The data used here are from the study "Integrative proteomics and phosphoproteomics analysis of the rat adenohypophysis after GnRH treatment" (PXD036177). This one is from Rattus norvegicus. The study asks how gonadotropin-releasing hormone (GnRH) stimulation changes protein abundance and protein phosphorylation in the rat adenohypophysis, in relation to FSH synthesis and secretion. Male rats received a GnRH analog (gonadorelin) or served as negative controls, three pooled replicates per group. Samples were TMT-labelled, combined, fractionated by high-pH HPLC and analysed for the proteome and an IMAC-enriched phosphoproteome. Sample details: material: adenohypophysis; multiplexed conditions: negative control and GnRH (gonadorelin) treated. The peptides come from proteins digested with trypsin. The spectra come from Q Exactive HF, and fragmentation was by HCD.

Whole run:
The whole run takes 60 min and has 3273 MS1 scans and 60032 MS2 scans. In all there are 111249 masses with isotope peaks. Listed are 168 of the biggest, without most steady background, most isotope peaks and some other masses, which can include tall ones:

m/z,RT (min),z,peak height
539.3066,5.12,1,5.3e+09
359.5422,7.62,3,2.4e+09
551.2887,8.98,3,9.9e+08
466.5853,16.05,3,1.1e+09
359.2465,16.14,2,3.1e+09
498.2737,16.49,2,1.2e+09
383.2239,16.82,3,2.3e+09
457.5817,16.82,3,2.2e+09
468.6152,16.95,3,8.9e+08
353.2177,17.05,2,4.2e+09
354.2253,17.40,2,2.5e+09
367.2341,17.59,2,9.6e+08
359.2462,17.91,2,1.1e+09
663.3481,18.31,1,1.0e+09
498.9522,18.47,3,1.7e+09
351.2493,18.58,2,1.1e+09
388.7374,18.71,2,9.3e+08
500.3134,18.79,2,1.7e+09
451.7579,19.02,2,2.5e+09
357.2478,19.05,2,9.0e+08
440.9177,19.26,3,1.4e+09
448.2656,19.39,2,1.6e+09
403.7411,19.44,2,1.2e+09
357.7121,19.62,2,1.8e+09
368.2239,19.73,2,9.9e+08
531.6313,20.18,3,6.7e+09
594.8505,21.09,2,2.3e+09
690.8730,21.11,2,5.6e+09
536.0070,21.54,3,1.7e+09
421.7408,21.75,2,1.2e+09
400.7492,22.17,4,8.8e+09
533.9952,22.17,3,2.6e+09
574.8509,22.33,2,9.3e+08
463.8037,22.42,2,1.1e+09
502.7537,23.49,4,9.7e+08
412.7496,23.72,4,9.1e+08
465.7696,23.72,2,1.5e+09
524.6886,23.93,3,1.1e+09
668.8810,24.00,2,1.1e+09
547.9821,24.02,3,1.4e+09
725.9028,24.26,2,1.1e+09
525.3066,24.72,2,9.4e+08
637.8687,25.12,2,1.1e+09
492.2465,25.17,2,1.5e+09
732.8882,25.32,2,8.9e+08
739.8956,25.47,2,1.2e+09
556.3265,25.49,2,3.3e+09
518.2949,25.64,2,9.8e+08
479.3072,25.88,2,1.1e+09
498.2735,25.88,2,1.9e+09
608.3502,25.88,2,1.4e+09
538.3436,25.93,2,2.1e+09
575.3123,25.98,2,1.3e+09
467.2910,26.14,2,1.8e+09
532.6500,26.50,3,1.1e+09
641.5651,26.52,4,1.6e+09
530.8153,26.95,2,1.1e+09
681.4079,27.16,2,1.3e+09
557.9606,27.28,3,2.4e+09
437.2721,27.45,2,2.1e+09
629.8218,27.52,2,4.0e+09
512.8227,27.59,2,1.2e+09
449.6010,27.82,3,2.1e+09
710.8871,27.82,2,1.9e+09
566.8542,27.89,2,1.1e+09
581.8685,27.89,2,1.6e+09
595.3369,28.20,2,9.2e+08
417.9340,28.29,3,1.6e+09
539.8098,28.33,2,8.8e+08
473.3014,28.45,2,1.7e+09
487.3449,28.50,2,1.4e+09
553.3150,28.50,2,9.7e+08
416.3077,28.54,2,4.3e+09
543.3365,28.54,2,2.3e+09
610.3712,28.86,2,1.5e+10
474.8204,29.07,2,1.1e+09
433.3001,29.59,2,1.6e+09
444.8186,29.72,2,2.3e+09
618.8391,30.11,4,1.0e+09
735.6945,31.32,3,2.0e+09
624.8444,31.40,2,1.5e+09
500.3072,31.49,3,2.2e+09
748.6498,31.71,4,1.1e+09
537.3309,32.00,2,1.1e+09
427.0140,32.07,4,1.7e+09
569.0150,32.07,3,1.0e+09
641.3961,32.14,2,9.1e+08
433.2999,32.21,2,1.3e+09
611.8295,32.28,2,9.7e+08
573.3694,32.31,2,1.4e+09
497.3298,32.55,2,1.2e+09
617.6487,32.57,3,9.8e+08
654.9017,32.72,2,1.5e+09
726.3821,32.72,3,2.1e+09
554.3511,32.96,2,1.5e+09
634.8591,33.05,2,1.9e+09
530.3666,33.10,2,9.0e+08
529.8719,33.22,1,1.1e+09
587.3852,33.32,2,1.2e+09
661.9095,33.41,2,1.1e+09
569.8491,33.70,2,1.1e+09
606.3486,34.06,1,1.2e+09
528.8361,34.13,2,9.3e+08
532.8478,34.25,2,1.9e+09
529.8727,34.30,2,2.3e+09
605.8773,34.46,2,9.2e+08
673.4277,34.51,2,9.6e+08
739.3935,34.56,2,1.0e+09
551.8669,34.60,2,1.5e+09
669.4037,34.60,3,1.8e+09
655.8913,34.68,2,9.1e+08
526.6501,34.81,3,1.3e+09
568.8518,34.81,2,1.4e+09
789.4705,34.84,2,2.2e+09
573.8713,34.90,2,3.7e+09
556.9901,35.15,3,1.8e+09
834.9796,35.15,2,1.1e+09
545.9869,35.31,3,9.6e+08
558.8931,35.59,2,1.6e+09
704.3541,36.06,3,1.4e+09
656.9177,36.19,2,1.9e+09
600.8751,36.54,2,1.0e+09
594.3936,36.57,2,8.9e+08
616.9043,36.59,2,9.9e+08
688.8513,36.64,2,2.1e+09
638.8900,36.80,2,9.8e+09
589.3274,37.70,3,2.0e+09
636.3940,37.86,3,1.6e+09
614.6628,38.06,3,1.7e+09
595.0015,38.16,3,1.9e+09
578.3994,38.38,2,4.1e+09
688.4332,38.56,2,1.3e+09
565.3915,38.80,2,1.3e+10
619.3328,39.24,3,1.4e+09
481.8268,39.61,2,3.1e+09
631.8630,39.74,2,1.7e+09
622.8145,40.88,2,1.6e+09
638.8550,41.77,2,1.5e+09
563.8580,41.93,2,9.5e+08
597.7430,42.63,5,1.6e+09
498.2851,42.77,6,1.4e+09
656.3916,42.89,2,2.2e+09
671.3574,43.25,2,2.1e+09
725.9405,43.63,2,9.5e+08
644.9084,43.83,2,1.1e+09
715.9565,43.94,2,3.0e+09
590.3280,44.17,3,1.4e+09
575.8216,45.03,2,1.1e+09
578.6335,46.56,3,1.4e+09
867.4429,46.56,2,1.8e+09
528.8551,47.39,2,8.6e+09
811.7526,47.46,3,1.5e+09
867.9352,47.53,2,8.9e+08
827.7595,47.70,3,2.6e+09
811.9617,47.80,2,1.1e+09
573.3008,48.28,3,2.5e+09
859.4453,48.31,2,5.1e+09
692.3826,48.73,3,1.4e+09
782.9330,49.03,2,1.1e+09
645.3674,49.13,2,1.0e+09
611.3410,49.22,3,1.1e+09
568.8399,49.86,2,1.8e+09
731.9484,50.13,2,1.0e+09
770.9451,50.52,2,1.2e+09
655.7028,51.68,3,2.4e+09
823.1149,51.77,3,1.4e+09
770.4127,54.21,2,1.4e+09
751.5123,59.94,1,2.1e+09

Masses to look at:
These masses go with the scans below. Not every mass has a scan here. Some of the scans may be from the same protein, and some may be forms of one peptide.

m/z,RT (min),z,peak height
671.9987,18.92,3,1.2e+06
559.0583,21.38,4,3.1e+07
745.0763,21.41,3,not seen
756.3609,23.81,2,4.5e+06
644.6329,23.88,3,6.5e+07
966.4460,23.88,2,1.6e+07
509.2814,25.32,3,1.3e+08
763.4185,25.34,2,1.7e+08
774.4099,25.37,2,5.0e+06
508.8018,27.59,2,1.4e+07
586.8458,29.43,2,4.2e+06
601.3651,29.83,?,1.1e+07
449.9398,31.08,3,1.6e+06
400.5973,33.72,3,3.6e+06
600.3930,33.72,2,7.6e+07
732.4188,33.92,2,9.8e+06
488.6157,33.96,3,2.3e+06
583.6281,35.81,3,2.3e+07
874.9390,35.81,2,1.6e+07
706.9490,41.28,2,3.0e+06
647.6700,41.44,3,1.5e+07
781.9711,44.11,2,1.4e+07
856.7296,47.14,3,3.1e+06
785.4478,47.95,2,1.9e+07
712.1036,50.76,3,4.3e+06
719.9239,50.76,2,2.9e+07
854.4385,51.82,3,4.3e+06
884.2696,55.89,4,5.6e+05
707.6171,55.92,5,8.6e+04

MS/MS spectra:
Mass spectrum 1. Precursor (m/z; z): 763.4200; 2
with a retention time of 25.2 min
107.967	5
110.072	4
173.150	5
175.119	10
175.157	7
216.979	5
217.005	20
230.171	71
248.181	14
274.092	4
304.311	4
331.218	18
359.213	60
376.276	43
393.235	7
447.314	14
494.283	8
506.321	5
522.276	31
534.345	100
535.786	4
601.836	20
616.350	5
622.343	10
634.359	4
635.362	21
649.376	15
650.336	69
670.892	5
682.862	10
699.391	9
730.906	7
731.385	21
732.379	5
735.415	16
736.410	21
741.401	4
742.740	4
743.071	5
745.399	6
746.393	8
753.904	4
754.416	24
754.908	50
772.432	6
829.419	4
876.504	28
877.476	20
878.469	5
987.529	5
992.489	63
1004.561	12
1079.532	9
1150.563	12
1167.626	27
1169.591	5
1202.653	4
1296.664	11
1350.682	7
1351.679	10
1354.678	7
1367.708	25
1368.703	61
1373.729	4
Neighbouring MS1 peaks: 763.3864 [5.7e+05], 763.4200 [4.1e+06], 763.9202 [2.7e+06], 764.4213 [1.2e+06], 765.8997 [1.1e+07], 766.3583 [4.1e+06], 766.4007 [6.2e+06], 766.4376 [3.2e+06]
Leading candidate: [+229.1629]-EYQLNDSAK[+229.1629] - 99%
From: Guanine nucleotide-binding protein G(o) subunit alpha (Gnao1, P59215)
Fragment matches: whole tag at 230.171, a1+ at 331.218, b1+ at 359.213, y1+ at 376.276, y2+ at 447.314, a2+ at 494.283, b2+ at 522.276, y3+ at 534.345, a3+ at 622.343, y4+ at 649.376, b3+ at 650.336, b4-H2O+ at 745.399, b4-NH3+ at 746.393, precursor-H2O++ at 754.416, precursor-NH3++ at 754.908, y6+ at 876.504, b5+ at 877.476, y7-NH3+ at 987.529, b6+ at 992.489, y7+ at 1004.561, b7+ at 1079.532, b8+ at 1150.563, y8+ at 1167.626

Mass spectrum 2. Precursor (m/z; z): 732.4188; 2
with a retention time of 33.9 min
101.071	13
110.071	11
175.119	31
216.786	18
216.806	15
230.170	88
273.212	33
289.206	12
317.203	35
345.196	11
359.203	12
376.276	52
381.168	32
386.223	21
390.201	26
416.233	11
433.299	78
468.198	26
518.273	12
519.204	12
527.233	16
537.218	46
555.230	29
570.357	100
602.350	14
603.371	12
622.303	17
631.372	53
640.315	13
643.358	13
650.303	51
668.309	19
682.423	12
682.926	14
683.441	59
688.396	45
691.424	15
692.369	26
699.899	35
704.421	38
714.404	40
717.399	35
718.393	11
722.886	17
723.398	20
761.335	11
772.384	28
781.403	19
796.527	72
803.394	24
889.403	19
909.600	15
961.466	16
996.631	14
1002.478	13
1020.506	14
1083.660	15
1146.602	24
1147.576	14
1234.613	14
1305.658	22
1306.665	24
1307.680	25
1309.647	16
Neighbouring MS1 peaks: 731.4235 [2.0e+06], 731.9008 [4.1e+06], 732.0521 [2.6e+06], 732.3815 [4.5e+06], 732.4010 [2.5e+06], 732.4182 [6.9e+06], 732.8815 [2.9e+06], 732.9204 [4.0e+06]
Leading candidate: [+229.1629]-C[+47.9847]SSILLHGK[+229.1629] - 90%
From: Sodium/potassium-transporting ATPase subunit alpha-1 (Atp1a1, P06685)
Fragment matches: H immonium at 110.071, whole tag at 230.170, y1+ at 376.276, b1+ at 381.168, y2+ at 433.299, b2+ at 468.198, a3+ at 527.233, b3-H2O+ at 537.218, b3+ at 555.230, y3+ at 570.357, a4+ at 640.315, b4-H2O+ at 650.303, b4+ at 668.309, y4+ at 683.441, b5+ at 781.403, y5+ at 796.527, y6+ at 909.600, y7+ at 996.631, y8+ at 1083.660

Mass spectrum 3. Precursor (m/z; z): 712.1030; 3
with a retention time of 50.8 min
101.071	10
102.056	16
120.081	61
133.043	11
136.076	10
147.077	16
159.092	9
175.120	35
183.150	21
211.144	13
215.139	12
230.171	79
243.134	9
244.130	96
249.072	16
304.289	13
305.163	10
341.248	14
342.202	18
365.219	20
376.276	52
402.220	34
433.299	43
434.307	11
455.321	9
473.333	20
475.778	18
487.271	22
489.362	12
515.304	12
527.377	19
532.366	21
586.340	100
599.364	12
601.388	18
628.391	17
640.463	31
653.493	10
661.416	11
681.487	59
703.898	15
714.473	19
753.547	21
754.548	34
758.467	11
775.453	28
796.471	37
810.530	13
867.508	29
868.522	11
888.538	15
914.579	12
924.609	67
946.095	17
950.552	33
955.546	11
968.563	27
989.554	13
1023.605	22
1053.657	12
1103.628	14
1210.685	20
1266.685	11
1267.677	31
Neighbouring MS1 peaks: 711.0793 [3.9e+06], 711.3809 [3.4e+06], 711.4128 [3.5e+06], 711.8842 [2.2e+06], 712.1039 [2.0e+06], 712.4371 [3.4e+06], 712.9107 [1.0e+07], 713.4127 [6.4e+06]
Leading candidate: [+229.1629]-QEVPLATLEPLLK[+229.1629]PQ - 99%
From: Neuroserpin (Serpini1, Q9JLD2)
Fragment matches: Q immonium at 101.071, E immonium at 102.056, y1+ at 147.077, whole tag at 230.171, y2+ at 244.130, b2+ at 487.271, b3+ at 586.340, y3+ at 601.388, internal PLLK[+229.1629] at 681.487, y4+ at 714.473, b5+ at 796.471, y5-NH3+ at 810.530, b6+ at 867.508, y6+ at 924.609, b13++ at 946.095, b7-H2O+ at 950.552, b7+ at 968.563, y7+ at 1053.657, b9+ at 1210.685

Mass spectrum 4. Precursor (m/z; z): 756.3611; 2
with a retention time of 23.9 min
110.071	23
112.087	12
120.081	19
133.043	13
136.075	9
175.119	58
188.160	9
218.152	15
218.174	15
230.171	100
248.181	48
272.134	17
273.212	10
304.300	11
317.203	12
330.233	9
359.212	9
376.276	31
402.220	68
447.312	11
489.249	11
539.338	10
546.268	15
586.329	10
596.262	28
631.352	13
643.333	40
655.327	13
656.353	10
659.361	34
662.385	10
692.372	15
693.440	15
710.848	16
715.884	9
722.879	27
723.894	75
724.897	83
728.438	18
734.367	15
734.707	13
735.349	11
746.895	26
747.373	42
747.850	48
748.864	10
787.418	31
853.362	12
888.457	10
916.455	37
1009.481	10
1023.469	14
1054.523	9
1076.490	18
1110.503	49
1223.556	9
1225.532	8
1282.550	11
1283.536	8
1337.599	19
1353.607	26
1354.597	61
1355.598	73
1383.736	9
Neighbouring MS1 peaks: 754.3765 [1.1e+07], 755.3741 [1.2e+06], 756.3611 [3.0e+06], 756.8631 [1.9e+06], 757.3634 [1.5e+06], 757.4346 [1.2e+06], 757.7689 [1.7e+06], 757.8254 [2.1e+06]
Leading candidate: [+229.1629]-GDSGIQEC[+57.0215]FNR - 99%
From: Guanine nucleotide-binding protein G(o) subunit alpha (Gnao1, P59215)
Fragment matches: R-NH3 immonium at 112.087, F immonium at 120.081, C(cam) immonium at 133.043, y1+ at 175.119, whole tag at 230.171, y2-NH3+ at 272.134, b2+ at 402.220, b3+ at 489.249, b4+ at 546.268, y4+ at 596.262, b5+ at 659.361, precursor-NH3++ at 747.850, b6+ at 787.418, y6+ at 853.362, b7+ at 916.455, y8+ at 1023.469, b8+ at 1076.490, y9+ at 1110.503, b9+ at 1223.556, y10+ at 1225.532, b10+ at 1337.599

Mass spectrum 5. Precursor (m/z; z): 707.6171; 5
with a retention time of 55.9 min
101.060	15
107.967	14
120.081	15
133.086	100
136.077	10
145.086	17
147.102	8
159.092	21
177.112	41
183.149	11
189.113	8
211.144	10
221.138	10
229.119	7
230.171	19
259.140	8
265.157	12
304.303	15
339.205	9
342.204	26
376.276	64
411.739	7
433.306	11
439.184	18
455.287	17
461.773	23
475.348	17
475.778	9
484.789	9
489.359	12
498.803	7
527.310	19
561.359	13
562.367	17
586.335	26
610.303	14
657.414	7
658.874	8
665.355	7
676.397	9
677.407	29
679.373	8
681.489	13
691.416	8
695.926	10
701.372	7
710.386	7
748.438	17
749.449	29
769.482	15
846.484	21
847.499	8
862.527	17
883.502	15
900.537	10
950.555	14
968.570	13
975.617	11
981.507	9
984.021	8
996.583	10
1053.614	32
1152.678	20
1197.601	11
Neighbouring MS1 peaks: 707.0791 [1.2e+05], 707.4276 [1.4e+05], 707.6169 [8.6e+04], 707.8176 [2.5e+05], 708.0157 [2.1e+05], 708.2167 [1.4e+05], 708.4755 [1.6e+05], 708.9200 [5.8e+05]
Leading candidate: [+229.1629]-QEVPLATLEPLLK[+229.1629]PQLIEEWAN[+0.9840]SVK[+229.1629] - 75%
From: Neuroserpin (Serpini1, Q9JLD2), if the peptide is right
Fragment matches: W immonium at 159.092, whole tag at 230.171, y4++ at 339.205, y1+ at 376.276, y2+ at 475.348, y3+ at 562.367, b3+ at 586.335, y4+ at 677.407, internal PLLK[+229.1629] at 681.489, y10-NH3++ at 701.372, y5+ at 748.438, b7-H2O+ at 950.555, b7+ at 968.570

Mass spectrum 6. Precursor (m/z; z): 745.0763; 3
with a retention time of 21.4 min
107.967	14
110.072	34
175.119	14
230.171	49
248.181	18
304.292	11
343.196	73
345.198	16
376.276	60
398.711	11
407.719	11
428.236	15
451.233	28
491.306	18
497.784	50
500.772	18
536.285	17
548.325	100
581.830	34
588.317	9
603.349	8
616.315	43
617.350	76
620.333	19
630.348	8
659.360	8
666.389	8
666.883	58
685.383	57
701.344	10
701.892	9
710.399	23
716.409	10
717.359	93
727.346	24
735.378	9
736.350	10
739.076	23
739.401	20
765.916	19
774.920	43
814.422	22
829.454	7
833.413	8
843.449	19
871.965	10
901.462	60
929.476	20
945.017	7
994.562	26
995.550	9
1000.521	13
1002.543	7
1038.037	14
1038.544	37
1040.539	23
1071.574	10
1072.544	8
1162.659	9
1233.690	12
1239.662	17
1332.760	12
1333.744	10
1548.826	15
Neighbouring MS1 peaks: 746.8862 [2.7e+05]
Leading candidate: [+229.1629]-DK[+229.1629]YEPAAVSEHGDK[+229.1629] - 99%
From: Sodium/potassium-transporting ATPase subunit alpha-1 (Atp1a1, P06685)
Fragment matches: H immonium at 110.072, whole tag at 230.171, y4++ at 343.196, b1+ at 345.198, y1+ at 376.276, y5-H2O++ at 398.711, y5++ at 407.719, y6++ at 451.233, y2+ at 491.306, b4++ at 497.784, y7++ at 500.772, y8++ at 536.285, y3+ at 548.325, b6++ at 581.830, b7++ at 617.350, y10++ at 620.333, y13+++ at 630.348, b8++ at 666.883, y4+ at 685.383, b9-NH3++ at 701.892, b9++ at 710.399, precursor-H2O+++ at 739.076, precursor-NH3+++ at 739.401, b10-H2O++ at 765.916, b10++ at 774.920, y5+ at 814.422, b11++ at 843.449, b12++ at 871.965, y6+ at 901.462, b13++ at 929.476, y13++ at 945.017, b4+ at 994.562, y7+ at 1000.521, y8+ at 1071.574, b6+ at 1162.659, b7+ at 1233.690, y10+ at 1239.662, b8+ at 1332.760, b10+ at 1548.826

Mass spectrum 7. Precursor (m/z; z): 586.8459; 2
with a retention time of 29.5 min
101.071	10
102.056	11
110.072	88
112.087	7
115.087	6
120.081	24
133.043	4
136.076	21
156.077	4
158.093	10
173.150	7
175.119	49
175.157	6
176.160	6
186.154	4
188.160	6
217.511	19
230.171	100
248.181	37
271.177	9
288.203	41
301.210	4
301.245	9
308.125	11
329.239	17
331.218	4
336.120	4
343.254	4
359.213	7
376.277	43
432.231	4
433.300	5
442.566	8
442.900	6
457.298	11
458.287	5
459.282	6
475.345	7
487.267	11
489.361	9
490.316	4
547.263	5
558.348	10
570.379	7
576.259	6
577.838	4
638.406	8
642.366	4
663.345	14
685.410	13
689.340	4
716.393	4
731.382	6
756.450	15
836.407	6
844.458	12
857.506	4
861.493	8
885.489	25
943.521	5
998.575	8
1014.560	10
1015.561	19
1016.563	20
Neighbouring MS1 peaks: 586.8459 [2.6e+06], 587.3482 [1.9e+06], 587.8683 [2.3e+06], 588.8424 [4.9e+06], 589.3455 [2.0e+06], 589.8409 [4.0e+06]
Leading candidate: [+229.1629]-VQEVAELR - 98%
From: CAP-Gly domain-containing linker protein 1 (Clip1, Q9JK25)
Fragment matches: Q immonium at 101.071, E immonium at 102.056, R-NH3 immonium at 112.087, y1-NH3+ at 158.093, y1+ at 175.119, whole tag at 230.171, y2-NH3+ at 271.177, y2+ at 288.203, a1+ at 301.245, b1+ at 329.239, b2+ at 457.298, a3+ at 558.348, precursor-H2O++ at 577.838, b4+ at 685.410, y6+ at 716.393, b5+ at 756.450, y7+ at 844.458, b6+ at 885.489, b7+ at 998.575

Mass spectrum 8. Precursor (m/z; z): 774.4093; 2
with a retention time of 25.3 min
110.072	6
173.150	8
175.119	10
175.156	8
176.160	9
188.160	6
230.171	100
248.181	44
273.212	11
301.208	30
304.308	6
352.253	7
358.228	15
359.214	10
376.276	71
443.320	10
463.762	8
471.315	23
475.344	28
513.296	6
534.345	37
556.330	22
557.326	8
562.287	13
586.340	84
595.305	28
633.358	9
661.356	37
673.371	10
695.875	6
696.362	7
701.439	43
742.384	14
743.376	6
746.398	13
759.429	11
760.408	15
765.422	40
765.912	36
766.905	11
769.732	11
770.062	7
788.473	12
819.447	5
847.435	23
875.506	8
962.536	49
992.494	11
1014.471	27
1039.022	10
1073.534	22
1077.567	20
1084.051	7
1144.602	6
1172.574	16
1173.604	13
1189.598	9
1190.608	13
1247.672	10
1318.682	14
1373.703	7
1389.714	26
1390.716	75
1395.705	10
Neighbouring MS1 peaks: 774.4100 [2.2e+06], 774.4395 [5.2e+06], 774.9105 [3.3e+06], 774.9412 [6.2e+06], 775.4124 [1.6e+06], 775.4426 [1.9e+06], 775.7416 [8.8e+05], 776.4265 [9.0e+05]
Leading candidate: unidentified

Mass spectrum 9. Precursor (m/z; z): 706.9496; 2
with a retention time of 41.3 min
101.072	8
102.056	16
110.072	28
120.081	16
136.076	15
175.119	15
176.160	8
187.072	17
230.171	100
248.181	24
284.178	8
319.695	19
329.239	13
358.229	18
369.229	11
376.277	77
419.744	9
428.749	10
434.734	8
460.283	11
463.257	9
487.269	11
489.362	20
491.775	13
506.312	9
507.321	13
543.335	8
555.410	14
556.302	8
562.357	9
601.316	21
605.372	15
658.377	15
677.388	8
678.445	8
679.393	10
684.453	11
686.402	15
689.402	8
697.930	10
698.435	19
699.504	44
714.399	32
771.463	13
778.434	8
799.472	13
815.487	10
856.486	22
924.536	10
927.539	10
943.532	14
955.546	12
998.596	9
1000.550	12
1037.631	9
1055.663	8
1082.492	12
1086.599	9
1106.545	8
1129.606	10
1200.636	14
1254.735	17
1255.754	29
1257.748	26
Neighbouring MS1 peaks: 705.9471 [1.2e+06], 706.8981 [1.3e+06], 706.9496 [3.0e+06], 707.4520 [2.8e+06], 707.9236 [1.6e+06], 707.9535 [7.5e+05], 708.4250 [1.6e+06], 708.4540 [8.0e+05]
Leading candidate: [+229.1629]-QENLPILK[+229.1629] - 98%
From: Sodium/potassium-transporting ATPase subunit alpha-1 (Atp1a1, P06685)
Fragment matches: Q immonium at 101.072, E immonium at 102.056, whole tag at 230.171, b1+ at 358.229, y1+ at 376.277, b2+ at 487.269, y2+ at 489.362, b3+ at 601.316, a4+ at 686.402, precursor-NH3++ at 698.435, y4+ at 699.504, b4+ at 714.399, b6+ at 924.536, b7+ at 1037.631, y7+ at 1055.663

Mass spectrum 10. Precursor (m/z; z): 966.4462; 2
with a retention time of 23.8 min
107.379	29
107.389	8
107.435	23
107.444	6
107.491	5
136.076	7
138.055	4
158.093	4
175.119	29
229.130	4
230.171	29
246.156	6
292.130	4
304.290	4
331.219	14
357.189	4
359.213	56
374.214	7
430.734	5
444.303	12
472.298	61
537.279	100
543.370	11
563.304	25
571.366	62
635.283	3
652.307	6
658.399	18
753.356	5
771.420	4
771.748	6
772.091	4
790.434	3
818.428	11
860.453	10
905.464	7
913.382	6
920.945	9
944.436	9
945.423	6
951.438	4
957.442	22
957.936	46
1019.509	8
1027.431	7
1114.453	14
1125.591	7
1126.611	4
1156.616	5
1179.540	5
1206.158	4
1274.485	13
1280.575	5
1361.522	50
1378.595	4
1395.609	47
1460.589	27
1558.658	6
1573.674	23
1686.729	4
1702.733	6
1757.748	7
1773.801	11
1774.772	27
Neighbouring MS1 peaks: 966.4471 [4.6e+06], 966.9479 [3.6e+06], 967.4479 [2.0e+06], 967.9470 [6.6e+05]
Leading candidate: [+229.1629]-ELVSC[+57.0215]SNC[+57.0215]TDYQAR - 99%
From: Serine--tRNA ligase, cytoplasmic (Sars1, Q6P799)
Fragment matches: Y immonium at 136.076, y1-NH3+ at 158.093, y1+ at 175.119, y2-NH3+ at 229.130, whole tag at 230.171, y2+ at 246.156, internal YQ at 292.130, a1+ at 331.219, y3-NH3+ at 357.189, b1+ at 359.213, y3+ at 374.214, a2+ at 444.303, b2+ at 472.298, y4+ at 537.279, a3+ at 543.370, b3+ at 571.366, y5-NH3+ at 635.283, y5+ at 652.307, b4+ at 658.399, y6+ at 753.356, a5+ at 790.434, b5+ at 818.428, b6+ at 905.464, y7+ at 913.382, precursor-H2O++ at 957.442, precursor-NH3++ at 957.936, b7+ at 1019.509, y8+ at 1027.431, y9+ at 1114.453, b8+ at 1179.540, y10+ at 1274.485, b9+ at 1280.575, y11+ at 1361.522, b10-NH3+ at 1378.595, b10+ at 1395.609, y12+ at 1460.589, b11+ at 1558.658, y13+ at 1573.674, b12+ at 1686.729, b13+ at 1757.748

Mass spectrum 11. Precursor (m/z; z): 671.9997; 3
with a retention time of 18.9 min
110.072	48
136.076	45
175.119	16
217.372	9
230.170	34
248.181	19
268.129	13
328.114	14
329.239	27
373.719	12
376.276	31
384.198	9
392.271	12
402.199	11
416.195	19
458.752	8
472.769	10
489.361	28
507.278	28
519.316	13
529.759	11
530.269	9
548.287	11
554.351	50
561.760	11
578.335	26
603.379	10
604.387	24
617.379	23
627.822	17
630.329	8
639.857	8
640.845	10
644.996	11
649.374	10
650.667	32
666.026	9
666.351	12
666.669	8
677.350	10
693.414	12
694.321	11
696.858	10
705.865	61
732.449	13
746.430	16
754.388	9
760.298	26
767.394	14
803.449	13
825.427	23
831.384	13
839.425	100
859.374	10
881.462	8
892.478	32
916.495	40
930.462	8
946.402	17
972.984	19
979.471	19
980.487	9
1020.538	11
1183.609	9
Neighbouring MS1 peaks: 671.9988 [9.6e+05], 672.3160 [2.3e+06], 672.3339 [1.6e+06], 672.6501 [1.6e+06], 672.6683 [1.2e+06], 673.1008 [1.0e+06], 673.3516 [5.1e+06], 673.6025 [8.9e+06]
Leading candidate: [+229.1629]-M[+15.9949]ETSHYQC[+57.0215]QDLK[+229.1629] - 99%
From: CAP-Gly domain-containing linker protein 1 (Clip1, Q9JK25)
Fragment matches: H immonium at 110.072, Y immonium at 136.076, whole tag at 230.170, y1+ at 376.276, b5++ at 416.195, y2+ at 489.361, b7++ at 561.760, y3+ at 604.387, b4-CH4SO+ at 630.329, precursor-CH4SO+++ at 650.667, b4+ at 694.321, y4+ at 732.449, b5-CH4SO+ at 767.394, b5+ at 831.384, y5+ at 892.478, y6+ at 1020.538, y7+ at 1183.609

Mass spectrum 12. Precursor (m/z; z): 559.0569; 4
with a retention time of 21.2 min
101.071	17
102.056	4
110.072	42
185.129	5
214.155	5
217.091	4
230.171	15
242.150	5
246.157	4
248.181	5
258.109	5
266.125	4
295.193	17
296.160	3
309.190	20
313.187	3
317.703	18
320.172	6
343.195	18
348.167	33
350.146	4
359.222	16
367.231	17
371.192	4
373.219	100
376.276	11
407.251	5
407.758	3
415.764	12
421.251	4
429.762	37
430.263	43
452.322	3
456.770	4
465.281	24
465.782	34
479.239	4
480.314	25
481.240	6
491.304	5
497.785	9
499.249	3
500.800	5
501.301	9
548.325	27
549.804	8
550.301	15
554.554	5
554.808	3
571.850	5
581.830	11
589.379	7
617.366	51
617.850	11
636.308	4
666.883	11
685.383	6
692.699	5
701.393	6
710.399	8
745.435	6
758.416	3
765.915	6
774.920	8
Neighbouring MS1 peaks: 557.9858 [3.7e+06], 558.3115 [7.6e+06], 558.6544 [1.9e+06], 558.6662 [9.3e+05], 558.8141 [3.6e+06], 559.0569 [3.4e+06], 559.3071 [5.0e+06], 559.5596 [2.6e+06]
Same neutral mass as scan 6, at another charge and at about the same time. The peaks in common include scan 6's b8++, b9++, b10++, y1+, y2+, y3+, y4+ and y4++.
Leading candidate: [+229.1629]-DK[+229.1629]YEPAAVSEHGDK[+229.1629] - 99%
From: Sodium/potassium-transporting ATPase subunit alpha-1 (Atp1a1, P06685)
Fragment matches: E immonium at 102.056, H immonium at 110.072, whole tag at 230.171, internal AAV at 242.150, y2++ at 246.157, y4++ at 343.195, y1+ at 376.276, y2+ at 491.304, b4++ at 497.785, y3+ at 548.325, precursor-H2O++++ at 554.554, precursor-H2O++++ M+1 at 554.808, b6++ at 581.830, b8++ at 666.883, y4+ at 685.383, b9-H2O++ at 701.393, b9++ at 710.399, b10-H2O++ at 765.915, b10++ at 774.920

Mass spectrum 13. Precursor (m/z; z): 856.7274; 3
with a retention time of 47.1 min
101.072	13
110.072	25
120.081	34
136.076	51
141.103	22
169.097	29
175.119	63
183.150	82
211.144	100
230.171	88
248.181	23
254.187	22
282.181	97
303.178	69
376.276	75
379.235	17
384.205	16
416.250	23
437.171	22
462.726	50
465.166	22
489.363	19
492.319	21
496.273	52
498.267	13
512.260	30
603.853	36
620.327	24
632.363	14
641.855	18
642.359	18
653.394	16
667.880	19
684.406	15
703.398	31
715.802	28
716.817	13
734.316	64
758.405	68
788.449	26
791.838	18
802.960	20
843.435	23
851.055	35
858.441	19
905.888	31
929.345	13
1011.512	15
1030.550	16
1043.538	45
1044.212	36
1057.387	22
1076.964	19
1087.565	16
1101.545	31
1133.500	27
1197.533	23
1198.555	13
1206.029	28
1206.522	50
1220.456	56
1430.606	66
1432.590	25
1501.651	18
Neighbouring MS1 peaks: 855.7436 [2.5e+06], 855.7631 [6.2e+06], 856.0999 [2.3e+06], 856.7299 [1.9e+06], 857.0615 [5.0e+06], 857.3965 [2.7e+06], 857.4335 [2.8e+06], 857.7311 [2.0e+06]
Leading candidate: unknown

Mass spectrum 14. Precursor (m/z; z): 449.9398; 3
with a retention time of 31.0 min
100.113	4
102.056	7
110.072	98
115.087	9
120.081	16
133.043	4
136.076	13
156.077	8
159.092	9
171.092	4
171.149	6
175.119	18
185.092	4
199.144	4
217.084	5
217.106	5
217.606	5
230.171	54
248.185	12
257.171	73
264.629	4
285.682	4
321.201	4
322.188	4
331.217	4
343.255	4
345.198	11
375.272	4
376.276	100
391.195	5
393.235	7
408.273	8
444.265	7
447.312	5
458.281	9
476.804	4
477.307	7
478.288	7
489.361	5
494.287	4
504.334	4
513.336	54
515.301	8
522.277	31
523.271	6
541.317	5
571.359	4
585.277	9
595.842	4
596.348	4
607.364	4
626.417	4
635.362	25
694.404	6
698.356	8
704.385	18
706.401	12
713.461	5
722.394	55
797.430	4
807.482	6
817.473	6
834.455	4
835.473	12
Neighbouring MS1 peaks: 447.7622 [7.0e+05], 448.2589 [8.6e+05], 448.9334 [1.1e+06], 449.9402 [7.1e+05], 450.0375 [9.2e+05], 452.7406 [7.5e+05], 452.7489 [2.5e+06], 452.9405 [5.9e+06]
Leading candidate: [+229.1629]-YQ[+0.9840]LSIHK[+229.1629] - 99%
From: Sodium/potassium-transporting ATPase subunit alpha-1 (Atp1a1, P06685)
Fragment matches: H immonium at 110.072, Y immonium at 136.076, whole tag at 230.171, y2++ at 257.171, y1+ at 376.276, b1+ at 393.235, precursor-NH3+++ at 444.265, y2+ at 513.336, b2+ at 522.277, a3+ at 607.364, y3+ at 626.417, b3+ at 635.362, b4-H2O+ at 704.385, b4+ at 722.394, a5+ at 807.482, b5-H2O+ at 817.473, b5+ at 835.473

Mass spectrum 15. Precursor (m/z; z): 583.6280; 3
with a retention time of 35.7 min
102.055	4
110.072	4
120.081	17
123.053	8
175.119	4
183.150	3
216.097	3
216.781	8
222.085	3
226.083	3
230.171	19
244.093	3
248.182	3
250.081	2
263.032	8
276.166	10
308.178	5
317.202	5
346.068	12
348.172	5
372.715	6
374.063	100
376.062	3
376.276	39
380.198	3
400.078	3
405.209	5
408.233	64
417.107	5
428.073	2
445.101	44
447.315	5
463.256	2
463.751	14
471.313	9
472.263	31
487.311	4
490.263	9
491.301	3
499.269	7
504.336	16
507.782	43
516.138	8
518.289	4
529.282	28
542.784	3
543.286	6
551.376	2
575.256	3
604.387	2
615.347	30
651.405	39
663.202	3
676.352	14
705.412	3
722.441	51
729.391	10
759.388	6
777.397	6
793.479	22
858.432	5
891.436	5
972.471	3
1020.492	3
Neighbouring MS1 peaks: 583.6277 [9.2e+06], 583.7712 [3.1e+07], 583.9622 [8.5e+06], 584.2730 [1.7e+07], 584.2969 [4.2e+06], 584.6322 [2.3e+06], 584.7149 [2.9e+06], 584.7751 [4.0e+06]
Leading candidate: [+229.1629]-SPDFTNENPLETR - 99%
From: Sodium/potassium-transporting ATPase subunit alpha-1 (Atp1a1, P06685)
Fragment matches: E immonium at 102.055, F immonium at 120.081, y1+ at 175.119, whole tag at 230.171, y2+ at 276.166, y5++ at 308.178, b1+ at 317.202, y3+ at 405.209, y4+ at 518.289, b3+ at 529.282, y5+ at 615.347, b4+ at 676.352, y6+ at 729.391, b5-H2O+ at 759.388, b5+ at 777.397, y7+ at 858.432, b6+ at 891.436, y8+ at 972.471, b7+ at 1020.492

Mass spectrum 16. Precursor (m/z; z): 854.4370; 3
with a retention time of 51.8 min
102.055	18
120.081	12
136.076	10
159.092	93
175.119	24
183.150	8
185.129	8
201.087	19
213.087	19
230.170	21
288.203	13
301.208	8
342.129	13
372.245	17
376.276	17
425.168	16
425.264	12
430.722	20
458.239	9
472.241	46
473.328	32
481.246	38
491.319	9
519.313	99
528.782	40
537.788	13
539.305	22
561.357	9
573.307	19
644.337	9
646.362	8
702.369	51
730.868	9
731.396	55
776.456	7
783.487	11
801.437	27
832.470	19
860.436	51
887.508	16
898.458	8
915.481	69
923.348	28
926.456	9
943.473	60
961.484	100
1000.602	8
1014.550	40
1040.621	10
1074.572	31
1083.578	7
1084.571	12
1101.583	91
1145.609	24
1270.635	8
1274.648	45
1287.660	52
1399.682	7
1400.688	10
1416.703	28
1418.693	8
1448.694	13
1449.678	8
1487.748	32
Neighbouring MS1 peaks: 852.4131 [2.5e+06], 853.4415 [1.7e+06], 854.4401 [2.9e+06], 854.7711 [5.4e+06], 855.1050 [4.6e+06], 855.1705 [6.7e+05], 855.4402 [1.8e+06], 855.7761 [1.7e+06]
Leading candidate: [+229.1629]-AAFPDETIAEWSVNVYNHLR - 99%
From: Neuroserpin (Serpini1, Q9JLD2)
Fragment matches: E immonium at 102.055, F immonium at 120.081, Y immonium at 136.076, W immonium at 159.092, y1+ at 175.119, internal IA at 185.129, internal AE at 201.087, internal PD at 213.087, whole tag at 230.170, y2+ at 288.203, b1+ at 301.208, internal PDE at 342.129, b2+ at 372.245, y3+ at 425.264, a3+ at 491.319, b3+ at 519.313, y4+ at 539.305, y10++ at 644.337, y5+ at 702.369, b5+ at 731.396, y6+ at 801.437, b6+ at 860.436, y7-NH3+ at 898.458, y7+ at 915.481, b7-H2O+ at 943.473, b7+ at 961.484, y8+ at 1014.550, b8+ at 1074.572, y9-H2O+ at 1083.578, y9+ at 1101.583, b9+ at 1145.609, y10-NH3+ at 1270.635, b10+ at 1274.648, y10+ at 1287.660, y11-NH3+ at 1399.682, y11-NH3+ M+1 at 1400.688, y11+ at 1416.703, y12+ at 1487.748

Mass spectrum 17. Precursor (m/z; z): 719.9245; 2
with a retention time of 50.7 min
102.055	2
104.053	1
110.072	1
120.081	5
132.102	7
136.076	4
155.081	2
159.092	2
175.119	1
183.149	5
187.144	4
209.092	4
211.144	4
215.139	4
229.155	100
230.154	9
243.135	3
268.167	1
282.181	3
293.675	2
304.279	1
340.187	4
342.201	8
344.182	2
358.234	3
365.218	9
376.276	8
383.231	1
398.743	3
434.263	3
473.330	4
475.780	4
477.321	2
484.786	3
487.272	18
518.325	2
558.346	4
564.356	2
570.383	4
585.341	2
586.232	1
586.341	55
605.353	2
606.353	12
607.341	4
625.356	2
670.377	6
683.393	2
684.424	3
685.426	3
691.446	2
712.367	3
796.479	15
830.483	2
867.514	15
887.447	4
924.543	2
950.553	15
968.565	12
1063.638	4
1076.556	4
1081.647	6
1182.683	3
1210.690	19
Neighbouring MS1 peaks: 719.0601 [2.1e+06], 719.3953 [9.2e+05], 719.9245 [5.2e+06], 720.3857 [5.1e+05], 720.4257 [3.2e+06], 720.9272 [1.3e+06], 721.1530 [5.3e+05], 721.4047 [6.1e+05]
Against scan 3, this peptide measures about 695.45 Da lighter. The two peak together, so the shorter may have broken off the longer in the ion source. Shared peaks include scan 3's b2+, b3+, b5+, b6+, b7+ and b9+. Shifted by that mass: that scan's y6+ to 229.155 (y2+ here).
Leading candidate: [+229.1629]-QEVPLATLEPL - 99%
From: Neuroserpin (Serpini1, Q9JLD2)
Fragment matches: E immonium at 102.055, y1+ at 132.102, internal TL-CO at 187.144, y2-H2O+ at 211.144, internal TL at 215.139, y2+ at 229.155, internal LE at 243.135, internal PLA at 282.181, y3-H2O+ at 340.187, internal TLE at 344.182, internal PLAT at 383.231, b2+ at 487.272, a3+ at 558.346, b3+ at 586.341, y6-H2O+ at 625.356, b4+ at 683.393, b5+ at 796.479, b6+ at 867.514, b7-H2O+ at 950.553, b7+ at 968.565, b8-H2O+ at 1063.638, b8+ at 1081.647, b9+ at 1210.690

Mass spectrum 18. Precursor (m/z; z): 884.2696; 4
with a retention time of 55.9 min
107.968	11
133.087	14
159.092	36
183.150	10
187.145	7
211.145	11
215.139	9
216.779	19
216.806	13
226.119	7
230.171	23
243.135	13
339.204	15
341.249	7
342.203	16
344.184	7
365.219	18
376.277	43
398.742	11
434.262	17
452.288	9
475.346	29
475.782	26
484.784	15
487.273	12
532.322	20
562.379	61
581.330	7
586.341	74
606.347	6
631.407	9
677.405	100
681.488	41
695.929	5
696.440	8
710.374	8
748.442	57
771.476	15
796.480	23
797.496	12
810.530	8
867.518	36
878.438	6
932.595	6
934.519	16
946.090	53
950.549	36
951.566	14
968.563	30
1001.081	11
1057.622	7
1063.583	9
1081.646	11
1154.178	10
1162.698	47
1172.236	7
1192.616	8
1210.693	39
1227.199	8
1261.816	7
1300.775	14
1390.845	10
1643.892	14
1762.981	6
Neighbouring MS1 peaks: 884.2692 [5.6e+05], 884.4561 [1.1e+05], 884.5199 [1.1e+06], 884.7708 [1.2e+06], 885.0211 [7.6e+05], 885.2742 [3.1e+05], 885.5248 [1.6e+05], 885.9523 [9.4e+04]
Compared with scan 3, this peptide measures about 1399.76 Da heavier. Shared peaks include scan 3's b2+, b3+, b5+, b6+, b7+, b9+ and b13++. Moved by the same mass: that scan's y2+ to 1643.892 (y12+ here).
Leading candidate: [+229.1629]-QEVPLATLEPLLK[+229.1629]PQLIEEWAN[+0.9840]SVK[+229.1629] - 99%
From: Neuroserpin (Serpini1, Q9JLD2)
Fragment matches: W immonium at 159.092, internal PL-CO at 183.150, internal TL-CO at 187.145, internal PL at 211.145, internal TL at 215.139, internal PQ at 226.119, whole tag at 230.171, internal LE at 243.135, y4++ at 339.204, internal TLE at 344.184, y1+ at 376.277, internal PQLI at 452.288, y2+ at 475.346, b2+ at 487.273, y3+ at 562.379, internal PQLIE at 581.330, b3+ at 586.341, y4+ at 677.405, internal PLLK[+229.1629] at 681.488, internal PQLIEE at 710.374, y5+ at 748.442, b5+ at 796.480, b6+ at 867.518, y6+ at 934.519, b13++ at 946.090, b7-H2O+ at 950.549, b7+ at 968.563, y13++ at 1001.081, y14++ at 1057.622, b8+ at 1081.646, y16-NH3++ at 1154.178, y16++ at 1162.698, y8+ at 1192.616, b9+ at 1210.693, b19++ at 1300.775, y12+ at 1643.892

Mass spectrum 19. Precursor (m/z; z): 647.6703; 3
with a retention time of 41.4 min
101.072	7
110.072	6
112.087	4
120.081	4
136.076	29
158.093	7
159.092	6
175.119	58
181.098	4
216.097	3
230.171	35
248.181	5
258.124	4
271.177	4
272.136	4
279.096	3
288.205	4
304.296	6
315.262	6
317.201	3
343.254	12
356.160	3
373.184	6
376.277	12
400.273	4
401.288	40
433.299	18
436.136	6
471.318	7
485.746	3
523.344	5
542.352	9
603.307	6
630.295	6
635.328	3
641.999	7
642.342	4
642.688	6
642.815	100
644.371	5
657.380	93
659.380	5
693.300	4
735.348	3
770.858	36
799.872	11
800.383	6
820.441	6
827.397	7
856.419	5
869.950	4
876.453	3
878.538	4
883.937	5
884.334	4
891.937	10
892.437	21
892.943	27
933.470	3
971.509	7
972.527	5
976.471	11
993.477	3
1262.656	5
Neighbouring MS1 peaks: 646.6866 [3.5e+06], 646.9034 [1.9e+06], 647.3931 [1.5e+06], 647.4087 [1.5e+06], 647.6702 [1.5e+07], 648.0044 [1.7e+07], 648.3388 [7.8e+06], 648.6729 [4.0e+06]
Leading candidate: [+229.1629]-IGAADYQPTEQDILR with a sodium ion in place of a proton (+21.982 Da) (unlocalised) - 90%
From: Guanine nucleotide-binding protein G(o) subunit alpha (Gnao1, P59215)
Fragment matches: Q immonium at 101.072, R-NH3 immonium at 112.087, Y immonium at 136.076, y1-NH3+ at 158.093, y1+ at 175.119, whole tag at 230.171, y2-NH3+ at 271.177, internal DY at 279.096, y2+ at 288.205, a1+ at 315.262, b1+ at 343.254, b2+ at 400.273, y3+ at 401.288, b3+ at 471.318, b4+ at 542.352, precursor-NH3+++ at 641.999, y10++ at 642.815, y5+ at 644.371, b5+ at 657.380, y14++ at 799.872, b6+ at 820.441, y8-NH3+ at 976.471

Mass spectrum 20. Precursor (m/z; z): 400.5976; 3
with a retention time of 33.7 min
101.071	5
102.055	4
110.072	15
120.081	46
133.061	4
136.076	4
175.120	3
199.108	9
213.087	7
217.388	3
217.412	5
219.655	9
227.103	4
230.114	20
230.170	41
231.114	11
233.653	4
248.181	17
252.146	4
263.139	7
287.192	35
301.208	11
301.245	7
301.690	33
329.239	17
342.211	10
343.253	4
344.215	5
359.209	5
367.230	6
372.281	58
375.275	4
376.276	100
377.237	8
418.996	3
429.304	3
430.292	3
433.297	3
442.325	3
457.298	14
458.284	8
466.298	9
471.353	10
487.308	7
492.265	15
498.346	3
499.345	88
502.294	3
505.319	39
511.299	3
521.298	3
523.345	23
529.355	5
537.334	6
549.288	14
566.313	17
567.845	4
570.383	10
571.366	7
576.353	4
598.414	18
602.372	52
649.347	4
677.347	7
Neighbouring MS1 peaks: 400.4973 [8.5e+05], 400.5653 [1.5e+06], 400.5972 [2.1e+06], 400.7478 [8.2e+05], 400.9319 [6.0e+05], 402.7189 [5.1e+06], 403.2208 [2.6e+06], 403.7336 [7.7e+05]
Leading candidate: [+229.1629]-GIVVPEK[+229.1629] - 90%
From: Serine--tRNA ligase, cytoplasmic (Sars1, Q6P799)
Fragment matches: E immonium at 102.055, internal PE-CO at 199.108, internal PE at 227.103, whole tag at 230.170, b1+ at 287.192, y3++ at 301.690, a2+ at 372.281, y1+ at 376.276, y6++ at 457.298, a3+ at 471.353, y2-H2O+ at 487.308, b3+ at 499.345, y2+ at 505.319, b4+ at 598.414, y3+ at 602.372

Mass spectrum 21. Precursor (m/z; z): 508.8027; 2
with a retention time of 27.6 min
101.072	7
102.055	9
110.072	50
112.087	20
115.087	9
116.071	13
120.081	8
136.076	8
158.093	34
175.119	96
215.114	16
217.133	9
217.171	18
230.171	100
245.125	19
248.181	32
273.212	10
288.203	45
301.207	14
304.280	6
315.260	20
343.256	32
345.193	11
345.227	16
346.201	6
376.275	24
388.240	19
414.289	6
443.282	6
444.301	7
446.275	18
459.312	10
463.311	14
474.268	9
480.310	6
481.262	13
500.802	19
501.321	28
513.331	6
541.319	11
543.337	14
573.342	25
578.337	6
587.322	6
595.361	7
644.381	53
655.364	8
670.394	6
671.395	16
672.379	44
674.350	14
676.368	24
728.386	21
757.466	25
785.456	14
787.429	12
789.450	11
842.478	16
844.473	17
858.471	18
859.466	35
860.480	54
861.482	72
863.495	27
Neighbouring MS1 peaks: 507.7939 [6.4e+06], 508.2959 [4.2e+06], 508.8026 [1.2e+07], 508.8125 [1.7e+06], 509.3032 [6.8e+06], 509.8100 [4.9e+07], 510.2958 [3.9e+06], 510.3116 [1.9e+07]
Leading candidate: [+229.1629]-LAEELGR - 90%; else [+229.1629]-IAEELGR - 5%
I/L variants: identical fragment masses.
From: CAP-Gly domain-containing linker protein 1 (Clip1, Q9JK25) (or a close relative)
Fragment matches (top candidate): E immonium at 102.055, R-NH3 immonium at 112.087, y1-NH3+ at 158.093, y1+ at 175.119, y2-NH3+ at 215.114, whole tag at 230.171, a1+ at 315.260, b1+ at 343.256, y3+ at 345.227, b2+ at 414.289, y4+ at 474.268, b3+ at 543.337, a4+ at 644.381, b4+ at 672.379, y6+ at 674.350, a5+ at 757.466, b5+ at 785.456, b6+ at 842.478

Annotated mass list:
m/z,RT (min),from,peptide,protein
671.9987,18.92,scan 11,[+229.1629]-M[+15.9949]ETSHYQC[+57.0215]QDLK[+229.1629],Clip1
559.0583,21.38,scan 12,[+229.1629]-DK[+229.1629]YEPAAVSEHGDK[+229.1629],Atp1a1
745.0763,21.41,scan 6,[+229.1629]-DK[+229.1629]YEPAAVSEHGDK[+229.1629],Atp1a1
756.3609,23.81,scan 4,[+229.1629]-GDSGIQEC[+57.0215]FNR,Gnao1
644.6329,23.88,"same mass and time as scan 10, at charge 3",[+229.1629]-ELVSC[+57.0215]SNC[+57.0215]TDYQAR,Sars1
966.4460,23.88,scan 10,[+229.1629]-ELVSC[+57.0215]SNC[+57.0215]TDYQAR,Sars1
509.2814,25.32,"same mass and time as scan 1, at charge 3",[+229.1629]-EYQLNDSAK[+229.1629],Gnao1
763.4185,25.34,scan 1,[+229.1629]-EYQLNDSAK[+229.1629],Gnao1
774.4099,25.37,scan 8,unknown,-
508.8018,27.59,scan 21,[+229.1629]-LAEELGR,Clip1 (or a close relative)
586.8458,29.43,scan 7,[+229.1629]-VQEVAELR,Clip1
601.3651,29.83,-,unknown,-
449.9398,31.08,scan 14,[+229.1629]-YQ[+0.9840]LSIHK[+229.1629],Atp1a1
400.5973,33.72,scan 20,[+229.1629]-GIVVPEK[+229.1629],Sars1
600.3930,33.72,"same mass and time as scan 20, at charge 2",[+229.1629]-GIVVPEK[+229.1629],Sars1
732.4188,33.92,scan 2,[+229.1629]-C[+47.9847]SSILLHGK[+229.1629],Atp1a1
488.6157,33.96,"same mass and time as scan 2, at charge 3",[+229.1629]-C[+47.9847]SSILLHGK[+229.1629],Atp1a1
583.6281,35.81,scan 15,[+229.1629]-SPDFTNENPLETR,Atp1a1
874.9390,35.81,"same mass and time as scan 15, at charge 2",[+229.1629]-SPDFTNENPLETR,Atp1a1
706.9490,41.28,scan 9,[+229.1629]-QENLPILK[+229.1629],Atp1a1
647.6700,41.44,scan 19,"[+229.1629]-IGAADYQPTEQDILR and a sodium ion in place of a proton (+21.982 Da), position not fixed by the fragments",Gnao1
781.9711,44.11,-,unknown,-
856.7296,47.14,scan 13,unknown,-
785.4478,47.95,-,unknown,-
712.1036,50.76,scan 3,[+229.1629]-QEVPLATLEPLLK[+229.1629]PQ,Serpini1
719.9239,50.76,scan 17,[+229.1629]-QEVPLATLEPL,Serpini1
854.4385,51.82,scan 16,[+229.1629]-AAFPDETIAEWSVNVYNHLR,Serpini1
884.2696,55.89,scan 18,[+229.1629]-QEVPLATLEPLLK[+229.1629]PQLIEEWAN[+0.9840]SVK[+229.1629],Serpini1
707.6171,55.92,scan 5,[+229.1629]-QEVPLATLEPLLK[+229.1629]PQLIEEWAN[+0.9840]SVK[+229.1629] (uncertain),"Serpini1, if the peptide is right"

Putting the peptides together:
- Scans 1, 4 and 19: 3 peptides of Guanine nucleotide-binding protein G(o) subunit alpha (Gnao1, P59215). These scans cover residues 133-143, 146-154 and 163-177 of its 354 residues.
- Scans 2, 6, 9, 12, 14 and 15: 5 peptides of Sodium/potassium-transporting ATPase subunit alpha-1 (Atp1a1, P06685). These scans cover residues 8-21, 228-240, 437-444, 488-494 and 518-526 of its 1023 residues.
- Scans 3, 16, 17 and 18: 4 peptides of Neuroserpin (Serpini1, Q9JLD2). These scans cover residues 19-38 and 260-284 of its 410 residues. Scan 5 may belong here too.
- Scans 7, 11 and 21: 3 peptides of CAP-Gly domain-containing linker protein 1 (Clip1, Q9JK25). These scans cover residues 511-518, 888-899 and 1055-1061 of its 1320 residues. 1 of the peptides could also come from a close relative.
- Scans 10 and 20: 2 peptides of Serine--tRNA ligase, cytoplasmic (Sars1, Q6P799). These scans cover residues 391-404 and 449-455 of its 512 residues.